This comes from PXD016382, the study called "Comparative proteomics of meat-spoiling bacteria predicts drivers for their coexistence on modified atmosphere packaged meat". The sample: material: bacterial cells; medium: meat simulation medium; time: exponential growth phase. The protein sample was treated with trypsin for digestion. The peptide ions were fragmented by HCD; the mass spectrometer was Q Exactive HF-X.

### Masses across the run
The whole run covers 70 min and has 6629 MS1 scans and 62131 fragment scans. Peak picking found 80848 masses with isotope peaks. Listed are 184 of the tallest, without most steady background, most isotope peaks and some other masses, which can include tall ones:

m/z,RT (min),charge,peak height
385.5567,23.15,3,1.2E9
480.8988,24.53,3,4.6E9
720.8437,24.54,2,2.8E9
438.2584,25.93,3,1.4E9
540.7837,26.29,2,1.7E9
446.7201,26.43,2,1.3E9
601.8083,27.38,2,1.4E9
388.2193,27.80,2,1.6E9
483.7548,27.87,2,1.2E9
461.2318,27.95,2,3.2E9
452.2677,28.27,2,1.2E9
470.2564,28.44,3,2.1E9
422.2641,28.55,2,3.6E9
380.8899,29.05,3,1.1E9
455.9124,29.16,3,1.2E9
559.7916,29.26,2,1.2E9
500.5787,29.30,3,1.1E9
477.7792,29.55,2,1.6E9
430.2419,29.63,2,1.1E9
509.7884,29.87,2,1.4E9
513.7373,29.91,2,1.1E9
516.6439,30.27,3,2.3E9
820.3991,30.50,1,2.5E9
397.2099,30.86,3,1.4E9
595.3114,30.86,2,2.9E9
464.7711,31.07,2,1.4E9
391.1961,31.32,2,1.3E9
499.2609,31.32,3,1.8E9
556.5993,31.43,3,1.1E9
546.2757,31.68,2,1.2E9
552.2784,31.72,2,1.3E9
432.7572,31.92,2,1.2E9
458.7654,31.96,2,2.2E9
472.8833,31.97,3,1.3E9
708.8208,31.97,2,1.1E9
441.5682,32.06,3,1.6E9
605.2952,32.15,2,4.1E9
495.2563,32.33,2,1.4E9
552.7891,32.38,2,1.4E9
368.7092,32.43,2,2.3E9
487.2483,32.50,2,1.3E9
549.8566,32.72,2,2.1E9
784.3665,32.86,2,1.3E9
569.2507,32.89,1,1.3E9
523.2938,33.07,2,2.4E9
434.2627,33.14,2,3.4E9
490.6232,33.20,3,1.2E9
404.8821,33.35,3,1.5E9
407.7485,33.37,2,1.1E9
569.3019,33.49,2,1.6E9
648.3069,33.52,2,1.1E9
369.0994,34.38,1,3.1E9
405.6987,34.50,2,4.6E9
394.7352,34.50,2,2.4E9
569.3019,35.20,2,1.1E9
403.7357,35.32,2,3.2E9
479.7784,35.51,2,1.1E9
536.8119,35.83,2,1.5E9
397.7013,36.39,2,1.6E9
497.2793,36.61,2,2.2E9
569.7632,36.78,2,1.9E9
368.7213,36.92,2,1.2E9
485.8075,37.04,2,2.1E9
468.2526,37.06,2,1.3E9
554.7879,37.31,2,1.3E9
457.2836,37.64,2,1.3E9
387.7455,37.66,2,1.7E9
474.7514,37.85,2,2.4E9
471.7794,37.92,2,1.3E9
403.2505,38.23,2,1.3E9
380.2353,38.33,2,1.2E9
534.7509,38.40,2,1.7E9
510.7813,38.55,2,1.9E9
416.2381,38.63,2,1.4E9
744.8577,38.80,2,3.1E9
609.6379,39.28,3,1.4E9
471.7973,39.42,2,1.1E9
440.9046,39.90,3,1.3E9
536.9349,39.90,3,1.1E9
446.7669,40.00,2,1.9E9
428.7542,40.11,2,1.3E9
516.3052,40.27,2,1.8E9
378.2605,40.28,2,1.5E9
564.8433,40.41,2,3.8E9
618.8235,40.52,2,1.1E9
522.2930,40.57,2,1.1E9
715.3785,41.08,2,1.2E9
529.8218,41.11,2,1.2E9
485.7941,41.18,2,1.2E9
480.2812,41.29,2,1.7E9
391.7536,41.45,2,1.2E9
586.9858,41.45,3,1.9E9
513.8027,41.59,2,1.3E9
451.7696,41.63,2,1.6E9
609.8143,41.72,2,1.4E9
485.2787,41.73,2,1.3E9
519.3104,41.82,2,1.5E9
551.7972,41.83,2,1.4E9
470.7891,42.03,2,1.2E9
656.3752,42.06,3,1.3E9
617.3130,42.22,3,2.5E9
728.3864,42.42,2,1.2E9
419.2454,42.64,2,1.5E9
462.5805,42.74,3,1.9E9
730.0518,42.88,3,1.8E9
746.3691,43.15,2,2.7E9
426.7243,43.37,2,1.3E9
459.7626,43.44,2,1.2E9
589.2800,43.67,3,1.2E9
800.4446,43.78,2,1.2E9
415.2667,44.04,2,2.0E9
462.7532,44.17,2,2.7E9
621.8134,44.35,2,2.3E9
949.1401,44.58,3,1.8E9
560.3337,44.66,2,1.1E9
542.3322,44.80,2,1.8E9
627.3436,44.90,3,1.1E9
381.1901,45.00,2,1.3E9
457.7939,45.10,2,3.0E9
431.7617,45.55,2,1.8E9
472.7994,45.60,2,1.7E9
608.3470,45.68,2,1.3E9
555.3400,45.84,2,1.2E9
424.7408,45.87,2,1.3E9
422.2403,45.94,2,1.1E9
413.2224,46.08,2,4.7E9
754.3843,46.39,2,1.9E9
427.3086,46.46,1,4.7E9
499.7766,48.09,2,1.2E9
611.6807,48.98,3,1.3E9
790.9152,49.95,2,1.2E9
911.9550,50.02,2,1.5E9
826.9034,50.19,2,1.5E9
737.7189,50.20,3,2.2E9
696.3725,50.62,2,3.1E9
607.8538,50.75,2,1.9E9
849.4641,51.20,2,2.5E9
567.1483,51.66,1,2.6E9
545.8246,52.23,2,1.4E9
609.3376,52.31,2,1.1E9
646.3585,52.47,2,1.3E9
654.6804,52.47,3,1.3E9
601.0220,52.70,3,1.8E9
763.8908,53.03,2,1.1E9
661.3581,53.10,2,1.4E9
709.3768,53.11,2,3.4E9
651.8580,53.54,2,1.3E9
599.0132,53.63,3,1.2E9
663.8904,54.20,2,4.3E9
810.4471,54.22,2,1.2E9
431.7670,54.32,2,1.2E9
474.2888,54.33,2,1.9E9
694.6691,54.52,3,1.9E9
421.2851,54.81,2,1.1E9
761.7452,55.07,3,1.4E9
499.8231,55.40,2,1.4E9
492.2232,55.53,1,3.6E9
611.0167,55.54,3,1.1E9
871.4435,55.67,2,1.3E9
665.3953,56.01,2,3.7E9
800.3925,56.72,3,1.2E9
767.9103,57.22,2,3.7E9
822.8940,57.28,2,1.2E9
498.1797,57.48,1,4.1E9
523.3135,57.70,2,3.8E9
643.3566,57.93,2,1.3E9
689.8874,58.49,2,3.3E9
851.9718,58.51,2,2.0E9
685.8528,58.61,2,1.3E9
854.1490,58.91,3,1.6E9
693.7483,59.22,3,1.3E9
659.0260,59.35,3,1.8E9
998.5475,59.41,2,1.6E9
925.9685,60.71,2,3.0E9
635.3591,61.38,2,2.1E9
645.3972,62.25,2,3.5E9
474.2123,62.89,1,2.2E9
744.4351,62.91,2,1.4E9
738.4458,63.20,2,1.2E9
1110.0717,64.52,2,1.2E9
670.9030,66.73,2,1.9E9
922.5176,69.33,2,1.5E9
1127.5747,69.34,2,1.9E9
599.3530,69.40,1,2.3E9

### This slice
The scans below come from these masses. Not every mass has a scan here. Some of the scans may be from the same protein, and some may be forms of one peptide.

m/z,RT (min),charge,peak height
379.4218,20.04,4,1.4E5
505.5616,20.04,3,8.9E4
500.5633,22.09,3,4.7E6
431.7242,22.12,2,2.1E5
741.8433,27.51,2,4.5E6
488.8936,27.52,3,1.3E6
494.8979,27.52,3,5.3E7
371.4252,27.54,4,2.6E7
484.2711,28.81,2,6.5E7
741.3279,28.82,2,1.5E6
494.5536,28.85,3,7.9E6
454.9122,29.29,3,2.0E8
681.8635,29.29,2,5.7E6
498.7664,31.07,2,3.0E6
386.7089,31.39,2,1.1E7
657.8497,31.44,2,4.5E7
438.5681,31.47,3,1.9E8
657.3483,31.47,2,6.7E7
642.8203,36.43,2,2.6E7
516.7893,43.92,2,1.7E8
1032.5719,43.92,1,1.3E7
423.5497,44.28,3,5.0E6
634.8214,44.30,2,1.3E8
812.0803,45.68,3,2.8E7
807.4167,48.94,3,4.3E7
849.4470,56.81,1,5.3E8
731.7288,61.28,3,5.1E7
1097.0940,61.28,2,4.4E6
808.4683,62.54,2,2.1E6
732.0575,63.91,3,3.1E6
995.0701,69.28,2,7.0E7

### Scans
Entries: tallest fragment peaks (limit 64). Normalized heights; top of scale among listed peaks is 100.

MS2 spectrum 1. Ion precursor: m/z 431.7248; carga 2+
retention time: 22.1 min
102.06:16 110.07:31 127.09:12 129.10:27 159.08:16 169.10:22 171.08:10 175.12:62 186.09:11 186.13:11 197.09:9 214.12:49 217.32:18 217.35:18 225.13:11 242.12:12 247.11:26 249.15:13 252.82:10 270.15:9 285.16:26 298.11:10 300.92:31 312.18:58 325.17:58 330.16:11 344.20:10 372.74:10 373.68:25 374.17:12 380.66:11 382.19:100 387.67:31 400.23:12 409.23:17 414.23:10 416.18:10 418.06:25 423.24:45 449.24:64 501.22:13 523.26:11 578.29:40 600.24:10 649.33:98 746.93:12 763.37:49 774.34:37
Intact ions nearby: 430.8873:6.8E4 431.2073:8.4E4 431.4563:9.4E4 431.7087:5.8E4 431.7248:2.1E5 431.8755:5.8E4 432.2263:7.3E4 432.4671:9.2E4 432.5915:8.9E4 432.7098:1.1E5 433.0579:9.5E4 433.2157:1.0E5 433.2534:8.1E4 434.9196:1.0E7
Peptide: VNAEHHR [99%]
Peak assignments:
- immonium E, 102.06
- immonium H, 110.07
- y(1), 175.12
- int. NA, 186.09
- a(2), 186.13
- b(2)-17, 197.09
- b(2), 214.12
- b(3), 285.16
- y(2), 312.18
- y(5)^2+, 325.17
- y(6)-17^2+, 373.68
- y(6)^2+, 382.19
- y(3), 449.24
- y(4), 578.29
- y(5), 649.33
- y(6), 763.37

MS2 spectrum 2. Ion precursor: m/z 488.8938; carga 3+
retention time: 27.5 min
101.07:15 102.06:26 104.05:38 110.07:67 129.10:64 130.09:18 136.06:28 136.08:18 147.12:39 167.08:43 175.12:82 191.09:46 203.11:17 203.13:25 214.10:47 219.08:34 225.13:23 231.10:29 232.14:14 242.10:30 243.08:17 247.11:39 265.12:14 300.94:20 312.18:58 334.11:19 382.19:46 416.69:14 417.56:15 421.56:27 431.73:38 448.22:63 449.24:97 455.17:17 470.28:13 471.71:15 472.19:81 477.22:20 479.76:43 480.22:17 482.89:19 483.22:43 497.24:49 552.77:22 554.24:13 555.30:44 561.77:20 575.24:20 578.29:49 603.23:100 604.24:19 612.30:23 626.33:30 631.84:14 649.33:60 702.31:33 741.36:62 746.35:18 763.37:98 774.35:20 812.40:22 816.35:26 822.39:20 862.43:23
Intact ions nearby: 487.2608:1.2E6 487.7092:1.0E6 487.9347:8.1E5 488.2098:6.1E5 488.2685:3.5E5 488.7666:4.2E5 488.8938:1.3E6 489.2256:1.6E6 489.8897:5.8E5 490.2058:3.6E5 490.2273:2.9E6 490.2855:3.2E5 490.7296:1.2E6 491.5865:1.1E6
Against scan 1, the neutral mass is about 602.22 Da heavier. Shared peaks include that scan's y(1), y(2), y(3), y(4), y(5), y(6) and y(6)^2+. Moved by the same mass: that scan's b(2) to 816.35 (b(7) here).
Peptide: QMT[Dehydrated]EMVNAEHHR [70%]; else QMTE[Dehydrated]MVNAEHHR [15%]
Peak assignments (first sequence):
- a(1), 101.07
- immonium E, 102.06
- immonium M, 104.05
- immonium H, 110.07
- y(1), 175.12
- y(3)^2+, 225.13
- b(2)-18, 242.10
- b(2)-17, 243.08
- y(2), 312.18
- y(6)^2+, 382.19
- y(7)^2+, 431.73
- y(3), 449.24
- b(4)-17, 455.17
- b(4), 472.19
- p-18^3+, 482.89
- p-17^3+, 483.22
- y(8)^2+, 497.24
- y(9)-18^2+, 552.77
- y(9)^2+, 561.77
- a(5), 575.24
- y(4), 578.29
- b(5), 603.23
- y(5), 649.33
- b(6), 702.31
- y(6), 763.37
- b(7), 816.35
- y(7), 862.43

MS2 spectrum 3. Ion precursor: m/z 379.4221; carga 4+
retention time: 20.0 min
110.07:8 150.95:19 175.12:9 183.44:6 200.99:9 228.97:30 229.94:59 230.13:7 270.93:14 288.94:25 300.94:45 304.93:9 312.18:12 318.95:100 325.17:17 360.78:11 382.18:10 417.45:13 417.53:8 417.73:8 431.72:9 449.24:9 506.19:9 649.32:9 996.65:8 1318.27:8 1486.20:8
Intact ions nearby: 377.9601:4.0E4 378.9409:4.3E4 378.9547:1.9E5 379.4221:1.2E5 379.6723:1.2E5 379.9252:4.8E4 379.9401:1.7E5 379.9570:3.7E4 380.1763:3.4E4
Compared with scan 1, this peptide measures about 652.22 Da heavier. Shared peaks include that scan's y(1), y(2), y(3), y(5), y(5)^2+ and y(6)^2+.
Peptide: QM[Oxidation]TEM[Oxidation]VNAEHHR [99%]
Peak assignments:
- immonium H, 110.07
- y(1), 175.12
- y(2), 312.18
- y(5)^2+, 325.17
- y(6)^2+, 382.18
- y(7)^2+, 431.72
- y(3), 449.24
- b(4), 506.19
- y(5), 649.32

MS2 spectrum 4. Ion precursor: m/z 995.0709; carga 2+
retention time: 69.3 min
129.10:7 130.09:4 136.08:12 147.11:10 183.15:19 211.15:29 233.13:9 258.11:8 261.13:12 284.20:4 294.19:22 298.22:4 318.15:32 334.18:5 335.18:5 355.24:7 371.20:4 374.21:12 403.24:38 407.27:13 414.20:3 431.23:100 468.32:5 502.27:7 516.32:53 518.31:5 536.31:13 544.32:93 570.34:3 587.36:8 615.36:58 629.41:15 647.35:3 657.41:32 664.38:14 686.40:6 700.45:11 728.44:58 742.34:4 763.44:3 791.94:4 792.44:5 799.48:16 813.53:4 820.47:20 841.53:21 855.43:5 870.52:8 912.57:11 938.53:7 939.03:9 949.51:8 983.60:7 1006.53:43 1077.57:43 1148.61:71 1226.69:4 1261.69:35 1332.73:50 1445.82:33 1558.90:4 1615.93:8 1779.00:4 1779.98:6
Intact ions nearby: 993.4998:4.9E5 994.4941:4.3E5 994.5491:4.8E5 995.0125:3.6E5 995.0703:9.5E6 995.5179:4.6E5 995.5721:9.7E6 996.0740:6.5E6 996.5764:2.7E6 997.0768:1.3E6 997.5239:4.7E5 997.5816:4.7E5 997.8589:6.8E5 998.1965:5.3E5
Peptide: IPYGIIAIAAGEGVQELFK [99%]
Peak assignments:
- y(1)-18, 129.10
- y(1)-17, 130.09
- immonium Y, 136.08
- y(1), 147.11
- a(2), 183.15
- b(2), 211.15
- int. PY-28, 233.13
- int. QE, 258.11
- int. PY, 261.13
- int. GII, 284.20
- y(2), 294.19
- int. IIA, 298.22
- int. PYG, 318.15
- int. YGI, 334.18
- int. GIIA, 355.24
- int. QEL, 371.20
- b(3), 374.21
- a(4), 403.24
- y(3), 407.27
- int. EGVQ, 414.20
- b(4), 431.23
- a(5), 516.32
- y(4)-18, 518.31
- y(4), 536.31
- b(5), 544.32
- int. PYGIIA, 615.36
- a(6), 629.41
- y(5)-17, 647.35
- b(6), 657.41
- y(5), 664.38
- a(7), 700.45
- b(7), 728.44
- y(6), 763.44
- a(8), 813.53
- y(7), 820.47
- b(8), 841.53
- b(9), 912.57
- y(18)^2+, 938.53
- y(18)^2+ isotope, 939.03
- y(8), 949.51
- b(10), 983.60
- y(9), 1006.53
- y(10), 1077.57
- y(11), 1148.61
- b(13), 1226.69
- y(12), 1261.69
- y(13), 1332.73
- y(14), 1445.82
- y(15), 1558.90
- y(16), 1615.93
- y(17), 1779.00

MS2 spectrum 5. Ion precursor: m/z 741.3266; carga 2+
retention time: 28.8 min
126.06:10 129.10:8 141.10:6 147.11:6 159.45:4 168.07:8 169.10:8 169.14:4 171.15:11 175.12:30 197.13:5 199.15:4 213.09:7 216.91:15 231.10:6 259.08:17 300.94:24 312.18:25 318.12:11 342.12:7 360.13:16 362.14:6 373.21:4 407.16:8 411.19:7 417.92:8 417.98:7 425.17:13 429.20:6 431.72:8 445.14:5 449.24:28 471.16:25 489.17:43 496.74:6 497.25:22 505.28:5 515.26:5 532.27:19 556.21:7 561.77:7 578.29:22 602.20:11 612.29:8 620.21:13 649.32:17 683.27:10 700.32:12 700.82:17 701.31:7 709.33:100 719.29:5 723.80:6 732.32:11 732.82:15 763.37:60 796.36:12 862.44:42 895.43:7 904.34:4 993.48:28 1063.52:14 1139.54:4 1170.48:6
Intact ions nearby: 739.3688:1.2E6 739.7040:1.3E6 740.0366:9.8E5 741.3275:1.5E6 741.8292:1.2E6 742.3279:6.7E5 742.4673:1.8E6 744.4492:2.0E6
Compared with scan 3, the neutral mass is about 33.02 Da lighter. Recurring here: that scan's y(1), y(2), y(3), y(5) and y(7)^2+.
Peptide: [Gln->pyro-Glu]-QM[Oxidation]TEMVNAEHHR [99%]
Peak assignments:
- y(1), 175.12
- int. TE-18, 213.09
- int. TE, 231.10
- b(2), 259.08
- y(2), 312.18
- b(3)-18, 342.12
- b(3), 360.13
- int. TEM, 362.14
- b(4)-64, 425.17
- y(7)^2+, 431.72
- y(3), 449.24
- b(4)-18, 471.16
- b(4), 489.17
- y(8)^2+, 497.25
- b(5)-64, 556.21
- y(9)^2+, 561.77
- y(4), 578.29
- b(5)-18, 602.20
- y(10)^2+, 612.29
- b(5), 620.21
- y(5), 649.32
- p-64^2+, 709.33
- b(6), 719.29
- p-18^2+, 732.32
- p-17^2+, 732.82
- y(6), 763.37
- y(7), 862.44
- y(8), 993.48
- b(10), 1170.48

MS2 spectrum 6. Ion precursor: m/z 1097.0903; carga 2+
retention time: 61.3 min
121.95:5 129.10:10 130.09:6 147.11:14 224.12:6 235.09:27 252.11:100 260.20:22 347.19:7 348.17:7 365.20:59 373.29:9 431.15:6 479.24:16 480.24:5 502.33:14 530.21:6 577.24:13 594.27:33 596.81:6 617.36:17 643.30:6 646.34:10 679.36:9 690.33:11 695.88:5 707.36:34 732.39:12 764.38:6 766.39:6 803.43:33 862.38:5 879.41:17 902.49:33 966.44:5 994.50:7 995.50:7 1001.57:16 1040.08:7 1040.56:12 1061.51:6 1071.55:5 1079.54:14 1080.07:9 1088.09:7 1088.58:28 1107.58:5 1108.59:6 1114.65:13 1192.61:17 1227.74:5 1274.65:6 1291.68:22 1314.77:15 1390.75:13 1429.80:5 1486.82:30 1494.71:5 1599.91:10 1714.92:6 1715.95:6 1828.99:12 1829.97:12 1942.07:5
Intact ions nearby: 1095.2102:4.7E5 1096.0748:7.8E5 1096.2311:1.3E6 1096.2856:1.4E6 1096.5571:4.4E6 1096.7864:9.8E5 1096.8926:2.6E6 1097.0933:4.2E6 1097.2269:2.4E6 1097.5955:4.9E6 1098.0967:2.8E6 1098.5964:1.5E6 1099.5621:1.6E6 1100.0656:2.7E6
Peptide: NHLNDIGDSLLVVADDEIIK [99%]
Peak assignments:
- y(1)-18, 129.10
- y(1)-17, 130.09
- y(1), 147.11
- a(2), 224.12
- b(2)-17, 235.09
- b(2), 252.11
- y(2), 260.20
- b(3)-18, 347.19
- b(3)-17, 348.17
- b(3), 365.20
- y(3), 373.29
- int. ADDE, 431.15
- b(4), 479.24
- y(4), 502.33
- b(5)-17, 577.24
- b(5), 594.27
- b(11)^2+, 596.81
- y(5), 617.36
- b(12)^2+, 646.34
- a(6), 679.36
- b(6)-17, 690.33
- b(13)^2+, 695.88
- b(6), 707.36
- y(6), 732.39
- b(7), 764.38
- y(7), 803.43
- b(8)-17, 862.38
- b(8), 879.41
- y(8), 902.49
- b(9), 966.44
- y(9), 1001.57
- b(10)-18, 1061.51
- p-18^2+, 1088.09
- p-17^2+, 1088.58
- y(10), 1114.65
- b(11), 1192.61
- y(11), 1227.74
- b(12)-17, 1274.65
- b(12), 1291.68
- y(12), 1314.77
- b(13), 1390.75
- y(13), 1429.80
- y(14), 1486.82
- y(15), 1599.91
- y(16), 1714.92
- y(17), 1828.99
- y(18), 1942.07

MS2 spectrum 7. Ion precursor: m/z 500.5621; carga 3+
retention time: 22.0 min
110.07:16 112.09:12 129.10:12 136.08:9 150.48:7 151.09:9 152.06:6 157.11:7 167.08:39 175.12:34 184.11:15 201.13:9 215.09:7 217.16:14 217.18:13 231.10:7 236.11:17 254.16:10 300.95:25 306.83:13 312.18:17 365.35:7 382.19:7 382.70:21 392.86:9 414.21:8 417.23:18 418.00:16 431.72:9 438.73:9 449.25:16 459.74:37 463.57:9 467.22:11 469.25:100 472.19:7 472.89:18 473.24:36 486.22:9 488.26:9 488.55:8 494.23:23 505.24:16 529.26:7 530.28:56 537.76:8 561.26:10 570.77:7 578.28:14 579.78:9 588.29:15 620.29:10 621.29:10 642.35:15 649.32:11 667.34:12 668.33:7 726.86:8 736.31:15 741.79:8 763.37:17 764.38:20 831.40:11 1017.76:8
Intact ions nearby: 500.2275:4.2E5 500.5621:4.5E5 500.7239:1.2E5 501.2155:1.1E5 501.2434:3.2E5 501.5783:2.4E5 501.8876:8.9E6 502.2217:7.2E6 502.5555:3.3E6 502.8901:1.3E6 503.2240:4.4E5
Peptide: QMTEM[Oxidation]VNAEHHR with an M+1 precursor [70%]; else EMTEM[Oxidation]VNAEHHR [20%]
Peak assignments (first sequence):
- immonium H, 110.07
- immonium R-17, 112.09
- y(1)-18, 157.11
- y(1), 175.12
- y(2), 312.18
- y(6)^2+, 382.19
- y(6)^2+ isotope, 382.70
- int. VNAE, 414.21
- y(7)^2+, 431.72
- y(3), 449.25
- b(4)-18, 472.19
- y(8)-64^2+, 473.24
- p-18^3+, 494.23
- y(8)^2+, 505.24
- y(4)-17, 561.26
- y(4), 578.28
- y(10)-64^2+, 588.29
- y(10)^2+, 620.29
- y(5), 649.32
- b(6), 736.31
- y(6), 763.37

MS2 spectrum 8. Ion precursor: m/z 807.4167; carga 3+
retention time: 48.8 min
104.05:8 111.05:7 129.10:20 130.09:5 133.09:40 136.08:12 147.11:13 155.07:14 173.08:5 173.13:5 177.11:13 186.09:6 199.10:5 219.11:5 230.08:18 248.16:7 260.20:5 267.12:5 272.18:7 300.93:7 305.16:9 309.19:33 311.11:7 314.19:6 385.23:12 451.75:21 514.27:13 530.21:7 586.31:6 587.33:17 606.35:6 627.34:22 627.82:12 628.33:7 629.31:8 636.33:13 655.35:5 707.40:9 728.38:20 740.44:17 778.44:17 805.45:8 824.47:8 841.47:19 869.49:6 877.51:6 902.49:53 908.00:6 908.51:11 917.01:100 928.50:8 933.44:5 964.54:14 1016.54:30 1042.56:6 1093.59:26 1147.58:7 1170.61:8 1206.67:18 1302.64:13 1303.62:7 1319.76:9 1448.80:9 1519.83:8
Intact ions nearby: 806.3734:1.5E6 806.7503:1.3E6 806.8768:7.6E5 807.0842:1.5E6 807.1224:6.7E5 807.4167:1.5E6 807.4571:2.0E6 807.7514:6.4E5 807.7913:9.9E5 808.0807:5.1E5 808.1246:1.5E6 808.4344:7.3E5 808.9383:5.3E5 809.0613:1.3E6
Peptide: SLGAHYVISGGQTMNPSTEDILK with an M+2 precursor [90%]
Peak assignments:
- immonium M, 104.05
- y(1)-18, 129.10
- y(1)-17, 130.09
- immonium Y, 136.08
- y(1), 147.11
- a(2), 173.13
- y(2), 260.20
- y(5)^2+, 309.19
- y(8)^2+, 451.75
- int. PSTED, 530.21
- b(13)-17^2+, 627.82
- b(6), 629.31
- b(13)^2+, 636.33
- b(7), 728.38
- y(7), 805.45
- b(8), 841.47
- y(8), 902.49
- b(9), 928.50
- y(9), 1016.54
- y(10), 1147.58
- b(12), 1170.61

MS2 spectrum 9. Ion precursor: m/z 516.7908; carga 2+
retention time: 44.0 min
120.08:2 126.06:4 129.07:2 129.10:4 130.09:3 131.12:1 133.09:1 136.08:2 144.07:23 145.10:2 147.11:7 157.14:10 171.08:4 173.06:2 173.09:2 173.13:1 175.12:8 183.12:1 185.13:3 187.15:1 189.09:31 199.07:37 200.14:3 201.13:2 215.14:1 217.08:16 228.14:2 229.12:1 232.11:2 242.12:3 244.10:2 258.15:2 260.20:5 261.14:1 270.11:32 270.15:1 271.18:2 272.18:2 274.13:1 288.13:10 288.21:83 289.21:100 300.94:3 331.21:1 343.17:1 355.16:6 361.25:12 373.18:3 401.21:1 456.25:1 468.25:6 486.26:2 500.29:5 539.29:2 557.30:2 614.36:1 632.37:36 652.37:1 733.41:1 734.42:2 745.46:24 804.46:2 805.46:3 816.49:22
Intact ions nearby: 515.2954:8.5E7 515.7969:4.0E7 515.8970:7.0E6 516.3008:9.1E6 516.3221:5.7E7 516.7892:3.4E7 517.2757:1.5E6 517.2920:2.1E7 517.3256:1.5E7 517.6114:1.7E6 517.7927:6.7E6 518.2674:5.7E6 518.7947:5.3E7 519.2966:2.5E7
Peptide: DTAIDGVTIK [99%]
Peak assignments:
- y(1)-18, 129.10
- y(1)-17, 130.09
- int. TA-28, 145.10
- y(1), 147.11
- int. AI-28, 157.14
- int. DG, 173.06
- int. TA, 173.09
- int. VT-28, 173.13
- int. VT-18, 183.12
- int. AI, 185.13
- int. TI-28, 187.15
- a(2), 189.09
- b(2)-18, 199.07
- int. VT, 201.13
- int. TI, 215.14
- b(2), 217.08
- int. ID, 229.12
- int. GVT, 258.15
- y(2), 260.20
- b(3)-18, 270.11
- b(3), 288.13
- y(3), 361.25
- int. DGVT, 373.18
- b(4), 401.21
- y(6)-18, 614.36
- y(6), 632.37
- y(7), 745.46
- y(8), 816.49

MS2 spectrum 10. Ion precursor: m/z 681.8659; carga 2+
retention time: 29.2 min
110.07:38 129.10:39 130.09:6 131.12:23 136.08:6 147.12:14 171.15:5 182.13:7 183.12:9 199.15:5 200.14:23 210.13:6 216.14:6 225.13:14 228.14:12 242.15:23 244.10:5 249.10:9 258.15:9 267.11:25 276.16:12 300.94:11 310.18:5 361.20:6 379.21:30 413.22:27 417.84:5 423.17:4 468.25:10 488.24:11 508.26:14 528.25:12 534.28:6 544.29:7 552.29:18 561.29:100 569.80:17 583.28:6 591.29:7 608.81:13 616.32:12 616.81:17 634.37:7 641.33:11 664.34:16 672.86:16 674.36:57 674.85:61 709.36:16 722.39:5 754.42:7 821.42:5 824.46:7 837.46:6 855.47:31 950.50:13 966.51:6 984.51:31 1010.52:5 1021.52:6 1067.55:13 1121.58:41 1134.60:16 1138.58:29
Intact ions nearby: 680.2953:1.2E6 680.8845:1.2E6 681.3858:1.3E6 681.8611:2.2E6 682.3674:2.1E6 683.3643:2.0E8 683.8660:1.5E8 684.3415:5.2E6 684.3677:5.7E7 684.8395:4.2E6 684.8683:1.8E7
Peptide: LQHETILDHEK [99%]
Peak assignments:
- immonium H, 110.07
- y(1)-18, 129.10
- y(1)-17, 130.09
- y(1), 147.12
- b(2)-17, 225.13
- b(2), 242.15
- int. HE-18, 249.10
- y(2)-18, 258.15
- int. HE, 267.11
- y(2), 276.16
- b(3)-18, 361.20
- b(3), 379.21
- y(3), 413.22
- b(4), 508.26
- y(4), 528.25
- b(9)^2+, 544.29
- y(9)-18^2+, 552.29
- y(9)^2+, 561.29
- b(5)-18, 591.29
- b(10)^2+, 608.81
- y(10)-18^2+, 616.32
- y(10)-17^2+, 616.81
- y(5), 641.33
- p-18^2+, 672.86
- b(6), 722.39
- y(6), 754.42
- y(7)-18, 837.46
- y(7), 855.47
- b(8), 950.50
- y(8)-18, 966.51
- y(8), 984.51
- y(9), 1121.58

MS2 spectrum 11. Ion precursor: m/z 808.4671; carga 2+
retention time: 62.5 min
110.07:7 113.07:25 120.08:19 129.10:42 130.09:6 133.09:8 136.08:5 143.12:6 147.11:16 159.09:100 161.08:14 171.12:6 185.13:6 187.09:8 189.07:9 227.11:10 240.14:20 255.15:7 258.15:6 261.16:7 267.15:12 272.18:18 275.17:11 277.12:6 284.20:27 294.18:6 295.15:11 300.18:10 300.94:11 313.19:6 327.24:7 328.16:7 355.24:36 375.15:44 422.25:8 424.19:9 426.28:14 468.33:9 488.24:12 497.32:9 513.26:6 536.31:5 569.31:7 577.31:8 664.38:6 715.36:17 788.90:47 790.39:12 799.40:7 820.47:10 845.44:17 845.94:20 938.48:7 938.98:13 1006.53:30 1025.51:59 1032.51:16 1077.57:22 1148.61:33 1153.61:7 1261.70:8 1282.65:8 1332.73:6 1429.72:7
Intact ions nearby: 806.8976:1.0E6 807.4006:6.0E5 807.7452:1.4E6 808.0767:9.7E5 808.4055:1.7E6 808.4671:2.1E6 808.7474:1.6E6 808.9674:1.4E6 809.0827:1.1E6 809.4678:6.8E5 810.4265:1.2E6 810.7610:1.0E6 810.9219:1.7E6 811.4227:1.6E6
Relative to scan 4, the neutral mass is about 373.21 Da lighter. Shared peaks include that scan's y(4), y(5), y(7), y(9), y(10), y(11), y(12) and y(13). Moved by the same mass: that scan's b(5) to 171.12 (b(2) here), b(6) to 284.20 (b(3) here), b(7) to 355.24 (b(4) here), b(8) to 468.33 (b(5) here).
Peptide: GIIAIAAGEGVQELFK [99%]
Peak assignments:
- immonium F, 120.08
- y(1)-18, 129.10
- y(1)-17, 130.09
- a(2), 143.12
- y(1), 147.11
- b(2), 171.12
- b(3), 284.20
- y(2), 294.18
- int. IAAG, 313.19
- a(4), 327.24
- b(4), 355.24
- b(5), 468.33
- y(4), 536.31
- y(5), 664.38
- y(7), 820.47
- y(9), 1006.53
- y(10), 1077.57
- y(11), 1148.61
- y(12), 1261.70
- y(13), 1332.73

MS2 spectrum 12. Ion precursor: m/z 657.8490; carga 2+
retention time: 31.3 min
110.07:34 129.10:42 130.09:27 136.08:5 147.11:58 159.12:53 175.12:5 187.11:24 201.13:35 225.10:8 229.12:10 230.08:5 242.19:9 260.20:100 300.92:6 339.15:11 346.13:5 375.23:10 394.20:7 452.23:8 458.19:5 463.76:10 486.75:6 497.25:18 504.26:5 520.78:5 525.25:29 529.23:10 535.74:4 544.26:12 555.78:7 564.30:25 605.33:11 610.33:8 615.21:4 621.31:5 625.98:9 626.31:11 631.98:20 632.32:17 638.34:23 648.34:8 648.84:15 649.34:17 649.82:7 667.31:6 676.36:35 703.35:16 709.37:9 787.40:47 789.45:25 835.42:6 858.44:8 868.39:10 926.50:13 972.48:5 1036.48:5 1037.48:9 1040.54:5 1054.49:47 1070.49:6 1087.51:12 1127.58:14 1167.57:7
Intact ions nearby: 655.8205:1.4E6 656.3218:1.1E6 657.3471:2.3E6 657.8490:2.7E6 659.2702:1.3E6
Peptide: SVSNHIATEDIK with an M+1 precursor [99%]
Peak assignments:
- immonium H, 110.07
- y(1)-18, 129.10
- y(1)-17, 130.09
- y(1), 147.11
- a(2), 159.12
- b(2), 187.11
- int. DI-28, 201.13
- int. DI, 229.12
- y(2)-18, 242.19
- y(2), 260.20
- int. SNH, 339.15
- int. TED, 346.13
- y(3), 375.23
- int. SNHI, 452.23
- y(8)^2+, 463.76
- a(5), 497.25
- y(9)^2+, 520.78
- b(5), 525.25
- y(10)-17^2+, 555.78
- y(10)^2+, 564.30
- y(5), 605.33
- b(6)-17, 621.31
- b(6), 638.34
- p-18^2+, 648.34
- p-17^2+, 648.84
- p-17^2+ isotope, 649.34
- y(6), 676.36
- b(7), 709.37
- y(7), 789.45
- y(8), 926.50
- b(10)-18, 1036.48
- b(10)-17, 1037.48
- y(9), 1040.54
- b(10), 1054.49
- y(10), 1127.58
- b(11), 1167.57

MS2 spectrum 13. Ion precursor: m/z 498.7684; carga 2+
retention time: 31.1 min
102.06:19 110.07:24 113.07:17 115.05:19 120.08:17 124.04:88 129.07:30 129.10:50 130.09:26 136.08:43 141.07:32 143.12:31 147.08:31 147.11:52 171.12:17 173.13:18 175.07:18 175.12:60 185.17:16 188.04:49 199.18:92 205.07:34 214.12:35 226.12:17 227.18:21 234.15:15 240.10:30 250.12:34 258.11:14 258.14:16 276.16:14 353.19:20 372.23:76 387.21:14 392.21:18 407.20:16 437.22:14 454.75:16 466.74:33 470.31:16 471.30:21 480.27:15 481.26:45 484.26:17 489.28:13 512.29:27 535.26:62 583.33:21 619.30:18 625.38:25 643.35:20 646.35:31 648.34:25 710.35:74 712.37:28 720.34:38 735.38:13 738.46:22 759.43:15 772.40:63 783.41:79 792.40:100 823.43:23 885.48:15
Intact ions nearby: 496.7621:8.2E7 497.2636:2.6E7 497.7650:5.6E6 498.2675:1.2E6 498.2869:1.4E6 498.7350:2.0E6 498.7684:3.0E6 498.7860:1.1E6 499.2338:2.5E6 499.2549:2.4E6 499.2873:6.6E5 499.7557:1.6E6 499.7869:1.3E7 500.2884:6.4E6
Peptide: [Carbamyl]-AVAEVHAEK [80%]
Peak assignments:
- immonium E, 102.06
- immonium H, 110.07
- b(1), 115.05
- y(1)-18, 129.10
- y(1)-17, 130.09
- y(1), 147.11
- b(2), 214.12
- y(2), 276.16
- y(7)^2+, 392.21
- y(4), 484.26
- y(5), 583.33
- y(6), 712.37
- y(7), 783.41

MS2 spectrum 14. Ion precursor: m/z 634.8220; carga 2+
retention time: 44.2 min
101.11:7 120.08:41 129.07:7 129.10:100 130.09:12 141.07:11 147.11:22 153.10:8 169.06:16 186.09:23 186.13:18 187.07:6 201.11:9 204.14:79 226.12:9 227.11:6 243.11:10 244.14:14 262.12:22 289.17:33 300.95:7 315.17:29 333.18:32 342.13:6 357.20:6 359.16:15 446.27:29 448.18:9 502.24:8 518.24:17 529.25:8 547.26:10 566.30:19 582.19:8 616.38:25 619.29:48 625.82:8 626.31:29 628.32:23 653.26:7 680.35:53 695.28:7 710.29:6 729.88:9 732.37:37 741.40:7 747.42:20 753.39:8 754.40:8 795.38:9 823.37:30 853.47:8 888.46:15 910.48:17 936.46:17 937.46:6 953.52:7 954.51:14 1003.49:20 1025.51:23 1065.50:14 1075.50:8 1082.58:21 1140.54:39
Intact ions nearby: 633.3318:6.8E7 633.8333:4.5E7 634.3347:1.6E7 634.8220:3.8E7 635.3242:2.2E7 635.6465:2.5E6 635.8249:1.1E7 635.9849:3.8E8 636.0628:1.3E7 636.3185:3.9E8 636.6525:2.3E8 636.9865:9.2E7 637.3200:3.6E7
Peptide: KDDYMGIIEGK [99%]
Peak assignments:
- a(1), 101.11
- y(1)-18, 129.10
- y(1)-17, 130.09
- y(1), 147.11
- int. EG-18, 169.06
- y(2)-18, 186.13
- int. EG, 187.07
- y(2), 204.14
- b(2)-18, 226.12
- b(2)-17, 227.11
- b(2), 244.14
- y(3)-18, 315.17
- y(3), 333.18
- b(3)-17, 342.13
- b(3), 359.16
- y(4), 446.27
- y(6), 616.38
- p-18^2+, 625.82
- p-17^2+, 626.31
- b(6), 710.29
- y(7), 747.42
- a(7), 795.38
- b(7), 823.37
- y(8), 910.48
- b(8), 936.46
- y(9), 1025.51
- b(9), 1065.50
- y(10), 1140.54

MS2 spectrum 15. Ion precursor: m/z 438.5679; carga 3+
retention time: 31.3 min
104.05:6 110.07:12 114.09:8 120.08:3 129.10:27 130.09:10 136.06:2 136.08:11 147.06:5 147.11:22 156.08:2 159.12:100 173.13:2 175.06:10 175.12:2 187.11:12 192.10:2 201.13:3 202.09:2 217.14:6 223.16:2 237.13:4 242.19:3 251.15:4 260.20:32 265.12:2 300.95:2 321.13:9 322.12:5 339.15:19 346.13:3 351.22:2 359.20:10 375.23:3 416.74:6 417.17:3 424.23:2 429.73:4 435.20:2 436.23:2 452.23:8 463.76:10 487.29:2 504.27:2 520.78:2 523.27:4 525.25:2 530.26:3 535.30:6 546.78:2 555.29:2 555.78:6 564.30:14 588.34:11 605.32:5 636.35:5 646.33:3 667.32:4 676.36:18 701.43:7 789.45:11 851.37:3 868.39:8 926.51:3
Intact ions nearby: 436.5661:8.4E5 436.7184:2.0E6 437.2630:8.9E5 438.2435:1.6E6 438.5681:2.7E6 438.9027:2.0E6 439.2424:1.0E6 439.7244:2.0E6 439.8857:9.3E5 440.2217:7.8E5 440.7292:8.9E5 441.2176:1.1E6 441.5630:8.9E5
Peptide: SVSNHIATEDIK [99%]
Peak assignments:
- immonium H, 110.07
- y(1)-18, 129.10
- y(1)-17, 130.09
- y(1), 147.11
- a(2), 159.12
- b(2), 187.11
- int. SN, 202.09
- int. HI-28, 223.16
- y(2)-18, 242.19
- int. HI, 251.15
- y(2), 260.20
- int. SNH-18, 321.13
- int. SNH, 339.15
- int. TED, 346.13
- y(3), 375.23
- int. ATED, 417.17
- int. SNHI, 452.23
- y(8)^2+, 463.76
- y(4), 504.27
- y(9)^2+, 520.78
- b(5), 525.25
- y(10)-18^2+, 555.29
- y(10)-17^2+, 555.78
- y(10)^2+, 564.30
- y(5), 605.32
- y(6), 676.36
- y(7), 789.45
- y(8), 926.51

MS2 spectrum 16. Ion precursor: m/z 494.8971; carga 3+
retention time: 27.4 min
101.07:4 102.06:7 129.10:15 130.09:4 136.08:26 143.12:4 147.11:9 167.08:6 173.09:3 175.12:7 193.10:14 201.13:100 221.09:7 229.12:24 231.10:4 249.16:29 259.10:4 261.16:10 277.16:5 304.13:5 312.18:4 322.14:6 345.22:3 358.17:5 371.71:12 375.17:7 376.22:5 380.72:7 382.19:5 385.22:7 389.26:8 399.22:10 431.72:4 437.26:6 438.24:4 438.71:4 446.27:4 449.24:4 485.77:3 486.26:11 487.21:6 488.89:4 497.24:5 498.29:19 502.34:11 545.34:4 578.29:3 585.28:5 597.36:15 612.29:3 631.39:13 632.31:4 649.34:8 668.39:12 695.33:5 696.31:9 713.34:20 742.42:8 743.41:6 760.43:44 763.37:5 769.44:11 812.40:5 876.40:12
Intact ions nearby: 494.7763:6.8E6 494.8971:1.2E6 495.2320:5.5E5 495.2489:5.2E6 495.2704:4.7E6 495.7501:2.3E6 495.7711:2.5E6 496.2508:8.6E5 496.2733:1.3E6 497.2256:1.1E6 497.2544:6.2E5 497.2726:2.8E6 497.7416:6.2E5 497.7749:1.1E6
Against scan 3, the neutral mass is about 31.99 Da lighter. The peaks in common include scan 3's y(1), y(2), y(3), y(6)^2+ and y(7)^2+.
Peptide: QMTEMVNAEHHR [90%]
Peak assignments:
- a(1), 101.07
- immonium E, 102.06
- y(1), 175.12
- y(2), 312.18
- y(6)^2+, 382.19
- y(7)^2+, 431.72
- y(3), 449.24
- p-18^3+, 488.89
- y(8)^2+, 497.24
- y(4), 578.29
- y(10)^2+, 612.29
- y(6), 763.37
Apparently also in the isolation window: LYQM[Oxidation]YQK, 2+, precursor 495.25. Ions: y(1) 147.11, b(2) 277.16, y(3) 438.24, y(4) 585.28, y(5) 713.34, y(6) 876.40

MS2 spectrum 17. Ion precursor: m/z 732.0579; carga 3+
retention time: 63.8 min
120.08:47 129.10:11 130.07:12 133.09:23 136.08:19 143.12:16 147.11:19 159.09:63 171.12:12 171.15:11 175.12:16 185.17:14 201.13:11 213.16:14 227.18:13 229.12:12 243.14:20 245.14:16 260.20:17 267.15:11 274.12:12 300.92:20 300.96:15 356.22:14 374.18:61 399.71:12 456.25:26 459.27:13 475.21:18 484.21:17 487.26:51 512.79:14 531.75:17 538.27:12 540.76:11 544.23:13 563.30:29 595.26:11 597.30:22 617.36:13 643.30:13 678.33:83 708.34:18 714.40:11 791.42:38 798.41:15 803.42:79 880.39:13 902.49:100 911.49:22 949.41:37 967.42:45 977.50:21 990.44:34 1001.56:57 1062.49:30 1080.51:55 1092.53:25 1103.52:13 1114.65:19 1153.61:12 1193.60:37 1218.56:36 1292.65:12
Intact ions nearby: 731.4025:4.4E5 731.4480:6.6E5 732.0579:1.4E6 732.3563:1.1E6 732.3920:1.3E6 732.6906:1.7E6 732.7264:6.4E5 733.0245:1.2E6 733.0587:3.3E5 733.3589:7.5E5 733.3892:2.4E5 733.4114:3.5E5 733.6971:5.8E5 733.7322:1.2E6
Relative to scan 6, this peptide measures about 0.99 Da heavier. Shared peaks include scan 6's y(1), y(2), y(5), y(7), y(8), y(9) and y(10). Moved by the same mass: scan 6's b(5) to 595.26, b(6) to 708.34, b(8) to 880.39, b(9) to 967.42, b(11) to 1193.60.
Peptide: N[Deamidated]HLNDIGDSLLVVADDEIIK [65%]; else NHLN[Deamidated]DIGDSLLVVADDEIIK [30%]
Peak assignments (first sequence):
- y(1)-18, 129.10
- int. IG-28, 143.12
- y(1), 147.11
- int. IG, 171.12
- int. LV-28, 185.17
- int. SL, 201.13
- int. LV, 213.16
- int. LL, 227.18
- int. DI, 229.12
- int. EI, 243.14
- y(2), 260.20
- int. EII, 356.22
- b(7)-18^2+, 374.18
- b(9)-18^2+, 475.21
- b(9)^2+, 484.21
- b(10)-18^2+, 531.75
- b(10)^2+, 540.76
- b(5), 595.26
- b(11)^2+, 597.30
- y(5), 617.36
- b(6), 708.34
- y(7), 803.42
- b(8), 880.39
- y(8), 902.49
- b(9)-18, 949.41
- b(9), 967.42
- y(9), 1001.56
- b(10)-18, 1062.49
- b(10), 1080.51
- y(10), 1114.65
- b(11), 1193.60
- b(12), 1292.65

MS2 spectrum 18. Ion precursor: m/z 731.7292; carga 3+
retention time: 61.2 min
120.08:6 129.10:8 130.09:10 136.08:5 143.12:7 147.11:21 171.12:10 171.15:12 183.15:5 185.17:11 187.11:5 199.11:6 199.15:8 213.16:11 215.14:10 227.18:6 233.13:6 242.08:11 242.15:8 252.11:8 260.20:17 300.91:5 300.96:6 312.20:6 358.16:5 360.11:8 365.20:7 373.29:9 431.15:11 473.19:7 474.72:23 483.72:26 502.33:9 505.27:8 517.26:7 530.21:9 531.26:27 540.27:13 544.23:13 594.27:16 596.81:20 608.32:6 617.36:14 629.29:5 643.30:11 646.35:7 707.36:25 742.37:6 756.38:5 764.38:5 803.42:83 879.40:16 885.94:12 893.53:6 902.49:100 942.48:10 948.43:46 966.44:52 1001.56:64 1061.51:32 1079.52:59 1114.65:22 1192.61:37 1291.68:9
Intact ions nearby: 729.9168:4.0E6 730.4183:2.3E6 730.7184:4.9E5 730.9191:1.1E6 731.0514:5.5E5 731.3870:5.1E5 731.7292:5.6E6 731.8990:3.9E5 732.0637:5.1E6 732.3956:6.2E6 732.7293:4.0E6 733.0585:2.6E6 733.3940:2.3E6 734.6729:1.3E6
Same neutral mass as scan 6, in a different charge state and at about the same time. The peaks in common include that scan's y(2), y(3), y(4), y(5), y(7), y(8), y(9) and y(10).
Peptide: NHLNDIGDSLLVVADDEIIK [99%]
Peak assignments:
- y(1)-18, 129.10
- y(1)-17, 130.09
- int. IG-28, 143.12
- y(1), 147.11
- int. IG, 171.12
- int. VV-28, 171.15
- int. LV-28, 185.17
- int. VV, 199.15
- int. LV, 213.16
- int. LL, 227.18
- b(2), 252.11
- y(2), 260.20
- int. DEI, 358.16
- int. DDE, 360.11
- b(3), 365.20
- y(3), 373.29
- int. ADDE, 431.15
- int. DDEI, 473.19
- b(9)-18^2+, 474.72
- b(9)^2+, 483.72
- y(4), 502.33
- b(10)-18^2+, 531.26
- b(10)^2+, 540.27
- b(5), 594.27
- b(11)^2+, 596.81
- y(5), 617.36
- b(12)^2+, 646.35
- b(6), 707.36
- b(7), 764.38
- y(7), 803.42
- b(8), 879.40
- y(8), 902.49
- b(9)-18, 948.43
- b(9), 966.44
- y(9), 1001.56
- b(10)-18, 1061.51
- b(10), 1079.52
- y(10), 1114.65
- b(11), 1192.61
- b(12), 1291.68

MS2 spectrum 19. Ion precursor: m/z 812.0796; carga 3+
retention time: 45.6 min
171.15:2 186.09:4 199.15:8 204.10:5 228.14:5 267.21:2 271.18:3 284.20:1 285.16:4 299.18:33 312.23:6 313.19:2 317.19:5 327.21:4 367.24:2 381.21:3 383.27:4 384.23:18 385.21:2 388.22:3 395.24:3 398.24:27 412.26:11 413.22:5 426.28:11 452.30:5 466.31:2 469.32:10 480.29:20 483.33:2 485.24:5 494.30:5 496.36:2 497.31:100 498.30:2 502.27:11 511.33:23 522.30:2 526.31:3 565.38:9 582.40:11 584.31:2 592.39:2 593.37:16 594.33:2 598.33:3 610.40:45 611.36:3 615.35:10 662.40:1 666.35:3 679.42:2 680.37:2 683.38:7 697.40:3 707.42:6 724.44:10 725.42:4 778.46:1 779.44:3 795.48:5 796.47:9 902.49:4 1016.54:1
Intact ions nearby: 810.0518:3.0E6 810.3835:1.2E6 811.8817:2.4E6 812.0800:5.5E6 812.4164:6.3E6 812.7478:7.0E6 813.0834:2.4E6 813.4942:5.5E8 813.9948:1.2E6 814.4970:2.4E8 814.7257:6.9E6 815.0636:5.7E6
Peptide: SLGAHYVISGGQTM[Oxidation]NPSTEDILK [60%]
Peak assignments:
- y(8), 902.49
- y(9), 1016.54

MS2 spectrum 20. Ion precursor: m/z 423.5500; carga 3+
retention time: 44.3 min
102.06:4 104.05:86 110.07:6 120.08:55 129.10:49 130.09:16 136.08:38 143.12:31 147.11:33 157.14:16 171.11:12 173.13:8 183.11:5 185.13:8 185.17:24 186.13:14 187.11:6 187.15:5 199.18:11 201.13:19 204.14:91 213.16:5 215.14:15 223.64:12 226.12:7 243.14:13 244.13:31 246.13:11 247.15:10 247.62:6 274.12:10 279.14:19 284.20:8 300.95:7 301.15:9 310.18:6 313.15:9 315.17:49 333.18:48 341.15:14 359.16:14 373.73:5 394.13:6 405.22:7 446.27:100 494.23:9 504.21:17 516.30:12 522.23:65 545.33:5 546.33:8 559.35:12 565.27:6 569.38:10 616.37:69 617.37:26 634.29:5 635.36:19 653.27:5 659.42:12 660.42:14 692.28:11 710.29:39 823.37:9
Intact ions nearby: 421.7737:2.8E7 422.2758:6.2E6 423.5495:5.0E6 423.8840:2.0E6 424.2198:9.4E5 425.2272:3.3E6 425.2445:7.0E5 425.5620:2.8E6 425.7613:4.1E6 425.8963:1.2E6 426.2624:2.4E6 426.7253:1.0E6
The same neutral mass as scan 14, in a different charge state and at about the same time. The peaks in common include that scan's b(3), b(6), b(7), y(1), y(2), y(3), y(4) and y(6).
Peptide: KDDYMGIIEGK [99%]
Peak assignments:
- immonium E, 102.06
- immonium M, 104.05
- y(1)-18, 129.10
- y(1)-17, 130.09
- immonium Y, 136.08
- int. GI-28, 143.12
- y(1), 147.11
- int. GI, 171.11
- y(2)-18, 186.13
- y(2)-17, 187.11
- y(2), 204.14
- int. IE-28, 215.14
- y(4)^2+, 223.64
- b(2)-18, 226.12
- int. IE, 243.14
- b(2), 244.13
- int. GII, 284.20
- y(3)-18, 315.17
- y(3), 333.18
- b(3)-18, 341.15
- b(3), 359.16
- int. DDY, 394.13
- y(4), 446.27
- a(4), 494.23
- b(4)-18, 504.21
- b(4), 522.23
- y(5), 559.35
- y(6), 616.37
- b(5), 653.27
- b(6)-18, 692.28
- b(6), 710.29
- b(7), 823.37

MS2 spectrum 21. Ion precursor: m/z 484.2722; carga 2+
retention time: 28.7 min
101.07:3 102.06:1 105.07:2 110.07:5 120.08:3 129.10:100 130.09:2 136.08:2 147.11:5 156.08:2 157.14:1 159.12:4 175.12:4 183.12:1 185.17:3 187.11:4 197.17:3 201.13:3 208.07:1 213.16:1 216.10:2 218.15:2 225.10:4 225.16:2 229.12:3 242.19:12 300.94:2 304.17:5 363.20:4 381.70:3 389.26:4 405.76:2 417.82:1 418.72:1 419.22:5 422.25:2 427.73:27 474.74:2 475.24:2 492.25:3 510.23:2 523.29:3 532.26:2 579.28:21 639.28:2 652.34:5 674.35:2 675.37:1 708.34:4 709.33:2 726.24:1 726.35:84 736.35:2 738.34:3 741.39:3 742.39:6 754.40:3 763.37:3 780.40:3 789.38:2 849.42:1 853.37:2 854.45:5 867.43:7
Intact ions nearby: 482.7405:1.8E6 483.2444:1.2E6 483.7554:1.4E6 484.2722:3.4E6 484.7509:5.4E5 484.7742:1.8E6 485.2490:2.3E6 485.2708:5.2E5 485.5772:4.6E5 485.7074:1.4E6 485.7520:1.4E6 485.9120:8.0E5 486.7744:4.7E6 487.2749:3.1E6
Peptide: IKFSETSR [99%]
Peak assignments:
- immonium E, 102.06
- immonium F, 120.08
- y(1), 175.12
- b(2)-17, 225.16
- b(2), 242.19
- y(3), 363.20
- b(3), 389.26
- y(7)-18^2+, 418.72
- y(7)-17^2+, 419.22
- y(7)^2+, 427.73
- y(4), 492.25
- y(5), 579.28
- y(6)-18, 708.34
- y(6)-17, 709.33
- y(6), 726.35
- y(7), 854.45
Apparently also in the isolation window: VSQETGFAK, 2+, precursor 483.75. Ions: y(1) 147.11, b(2) 187.11, y(2) 218.15, y(4) 422.25, y(5) 523.29, y(6) 652.34, y(7) 780.40, y(8) 867.43

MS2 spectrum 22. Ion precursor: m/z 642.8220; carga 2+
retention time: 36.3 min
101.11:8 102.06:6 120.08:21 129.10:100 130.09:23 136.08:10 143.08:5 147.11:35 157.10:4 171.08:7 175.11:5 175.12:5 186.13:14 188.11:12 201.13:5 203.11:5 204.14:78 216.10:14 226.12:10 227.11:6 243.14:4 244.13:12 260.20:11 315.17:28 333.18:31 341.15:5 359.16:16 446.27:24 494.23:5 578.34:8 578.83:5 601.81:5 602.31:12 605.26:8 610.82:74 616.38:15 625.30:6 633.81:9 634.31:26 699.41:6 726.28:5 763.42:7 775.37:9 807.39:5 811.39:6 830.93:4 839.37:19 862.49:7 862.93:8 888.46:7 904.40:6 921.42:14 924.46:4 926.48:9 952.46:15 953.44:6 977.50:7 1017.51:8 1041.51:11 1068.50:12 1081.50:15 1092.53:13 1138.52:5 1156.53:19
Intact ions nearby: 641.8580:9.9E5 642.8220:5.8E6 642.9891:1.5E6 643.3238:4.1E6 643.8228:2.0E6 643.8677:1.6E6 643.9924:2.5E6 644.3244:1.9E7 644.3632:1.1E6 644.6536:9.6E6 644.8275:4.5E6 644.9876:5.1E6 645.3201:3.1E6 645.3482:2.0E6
Compared with scan 14, the neutral mass is about 16.00 Da heavier. Shared peaks include scan 14's b(2), b(3), y(1), y(2), y(3), y(4) and y(6). Shifted by that mass: scan 14's b(6) to 726.28, b(7) to 839.37, b(8) to 952.46, b(9) to 1081.50, y(7) to 763.42.
Peptide: KDDYM[Oxidation]GIIEGK [99%]
Peak assignments:
- a(1), 101.11
- immonium E, 102.06
- y(1)-18, 129.10
- y(1)-17, 130.09
- immonium Y, 136.08
- y(1), 147.11
- y(2)-18, 186.13
- y(2), 204.14
- b(2)-18, 226.12
- b(2)-17, 227.11
- int. IE, 243.14
- b(2), 244.13
- y(3)-18, 315.17
- y(3), 333.18
- b(3)-18, 341.15
- b(3), 359.16
- y(4), 446.27
- p-64^2+, 610.82
- y(6), 616.38
- p-18^2+, 633.81
- p-17^2+, 634.31
- y(7)-64, 699.41
- b(6), 726.28
- y(7), 763.42
- b(7)-64, 775.37
- b(7), 839.37
- b(8)-64, 888.46
- a(8), 924.46
- y(8), 926.48
- b(8), 952.46
- y(9)-64, 977.50
- b(9)-64, 1017.51
- y(9), 1041.51
- b(9), 1081.50
- y(10)-64, 1092.53
- b(10), 1138.52
- y(10), 1156.53

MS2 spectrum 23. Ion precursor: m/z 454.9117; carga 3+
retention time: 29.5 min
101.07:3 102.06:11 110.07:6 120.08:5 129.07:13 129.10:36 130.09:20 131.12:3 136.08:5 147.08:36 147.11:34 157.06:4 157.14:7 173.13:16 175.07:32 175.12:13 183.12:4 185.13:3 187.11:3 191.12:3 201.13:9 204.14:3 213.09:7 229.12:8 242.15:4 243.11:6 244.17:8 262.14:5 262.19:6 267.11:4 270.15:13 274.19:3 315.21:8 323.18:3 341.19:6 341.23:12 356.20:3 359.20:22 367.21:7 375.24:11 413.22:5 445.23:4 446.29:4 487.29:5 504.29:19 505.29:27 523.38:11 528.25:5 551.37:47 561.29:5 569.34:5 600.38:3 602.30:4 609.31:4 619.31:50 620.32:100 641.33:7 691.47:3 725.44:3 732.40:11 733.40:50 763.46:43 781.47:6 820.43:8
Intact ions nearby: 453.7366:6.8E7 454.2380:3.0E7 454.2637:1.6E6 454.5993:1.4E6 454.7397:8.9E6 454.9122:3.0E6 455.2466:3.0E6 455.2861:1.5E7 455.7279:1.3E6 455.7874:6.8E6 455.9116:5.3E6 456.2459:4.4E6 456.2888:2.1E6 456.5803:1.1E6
The same neutral mass as scan 10, at another charge and at about the same time. Shared peaks include that scan's b(2), y(1), y(3), y(4), y(5) and y(9)^2+.
Peptide: LQHETILDHEK [90%]
Peak assignments:
- immonium Q, 101.07
- immonium E, 102.06
- immonium H, 110.07
- y(1)-18, 129.10
- y(1)-17, 130.09
- y(1), 147.11
- b(2), 242.15
- y(3), 413.22
- y(4), 528.25
- y(9)^2+, 561.29
- b(5), 609.31
- y(5), 641.33
Apparently also in the isolation window: SSIDETVR, 2+, precursor 453.74. Ions: b(2) 175.07, y(1) 175.12, y(2) 274.19, y(3) 375.24, y(4) 504.29, y(5) 619.31, y(6) 732.40

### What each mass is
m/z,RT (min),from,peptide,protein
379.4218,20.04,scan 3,QM[Oxidation]TEM[Oxidation]VNAEHHR,DAK2 domain-containing protein (A0AAW9K3M9)
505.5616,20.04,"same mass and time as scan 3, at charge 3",QM[Oxidation]TEM[Oxidation]VNAEHHR,DAK2 domain-containing protein (A0AAW9K3M9)
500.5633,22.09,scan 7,QMTEM[Oxidation]VNAEHHR with an M+1 precursor (uncertain),"DAK2 domain-containing protein (A0AAW9K3M9), if the peptide is right"
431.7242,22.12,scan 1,VNAEHHR,DAK2 domain-containing protein (A0AAW9K3M9)
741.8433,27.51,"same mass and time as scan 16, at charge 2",QMTEMVNAEHHR,DAK2 domain-containing protein (A0AAW9K3M9)
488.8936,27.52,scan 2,QMT[Dehydrated]EMVNAEHHR (site uncertain),DAK2 domain-containing protein (A0AAW9K3M9)
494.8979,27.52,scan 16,QMTEMVNAEHHR,DAK2 domain-containing protein (A0AAW9K3M9)
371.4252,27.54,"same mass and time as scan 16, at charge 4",QMTEMVNAEHHR,DAK2 domain-containing protein (A0AAW9K3M9)
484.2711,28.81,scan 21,IKFSETSR,DAK2 domain-containing protein (A0AAW9K3M9)
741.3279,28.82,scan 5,[Gln->pyro-Glu]-QM[Oxidation]TEMVNAEHHR,DAK2 domain-containing protein (A0AAW9K3M9)
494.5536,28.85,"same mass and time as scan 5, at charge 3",[Gln->pyro-Glu]-QM[Oxidation]TEMVNAEHHR,DAK2 domain-containing protein (A0AAW9K3M9)
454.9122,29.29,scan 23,LQHETILDHEK,DAK2 domain-containing protein (A0AAW9K3M9)
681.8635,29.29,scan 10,LQHETILDHEK,DAK2 domain-containing protein (A0AAW9K3M9)
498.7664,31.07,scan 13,[Carbamyl]-AVAEVHAEK (uncertain),"DAK2 domain-containing protein (A0AAW9K3M9), if the peptide is right"
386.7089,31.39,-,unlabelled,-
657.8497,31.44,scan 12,SVSNHIATEDIK with an M+1 precursor,DAK2 domain-containing protein (A0AAW9K3M9)
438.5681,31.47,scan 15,SVSNHIATEDIK,DAK2 domain-containing protein (A0AAW9K3M9)
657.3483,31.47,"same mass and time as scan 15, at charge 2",SVSNHIATEDIK,DAK2 domain-containing protein (A0AAW9K3M9)
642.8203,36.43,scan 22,KDDYM[Oxidation]GIIEGK,DAK2 domain-containing protein (A0AAW9K3M9)
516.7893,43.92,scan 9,DTAIDGVTIK,DAK2 domain-containing protein (A0AAW9K3M9)
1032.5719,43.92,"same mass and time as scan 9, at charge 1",DTAIDGVTIK,DAK2 domain-containing protein (A0AAW9K3M9)
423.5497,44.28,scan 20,KDDYMGIIEGK,DAK2 domain-containing protein (A0AAW9K3M9)
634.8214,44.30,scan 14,KDDYMGIIEGK,DAK2 domain-containing protein (A0AAW9K3M9)
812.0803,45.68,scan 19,SLGAHYVISGGQTM[Oxidation]NPSTEDILK (uncertain),"DAK2 domain-containing protein (A0AAW9K3M9), if the peptide is right"
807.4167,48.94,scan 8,SLGAHYVISGGQTMNPSTEDILK with an M+2 precursor,DAK2 domain-containing protein (A0AAW9K3M9)
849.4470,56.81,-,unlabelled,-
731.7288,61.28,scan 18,NHLNDIGDSLLVVADDEIIK,DAK2 domain-containing protein (A0AAW9K3M9)
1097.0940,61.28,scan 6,NHLNDIGDSLLVVADDEIIK,DAK2 domain-containing protein (A0AAW9K3M9)
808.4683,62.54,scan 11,GIIAIAAGEGVQELFK,DAK2 domain-containing protein (A0AAW9K3M9)
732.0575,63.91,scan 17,N[Deamidated]HLNDIGDSLLVVADDEIIK (site uncertain),DAK2 domain-containing protein (A0AAW9K3M9)
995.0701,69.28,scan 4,IPYGIIAIAAGEGVQELFK,DAK2 domain-containing protein (A0AAW9K3M9)

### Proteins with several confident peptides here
- Scans 1, 2, 3, 4, 5, 6, 8, 9, 10, 11, 12, 14, 15, 16, 17, 18, 20, 21, 22 and 23: 11 peptides of DAK2 domain-containing protein (RAK27_17205, A0AAW9K3M9). These scans cover residues 219-242, 270-289, 320-330, 338-379 and 462-490 of its 555 residues. Scans 7, 13 and 19 may belong here too.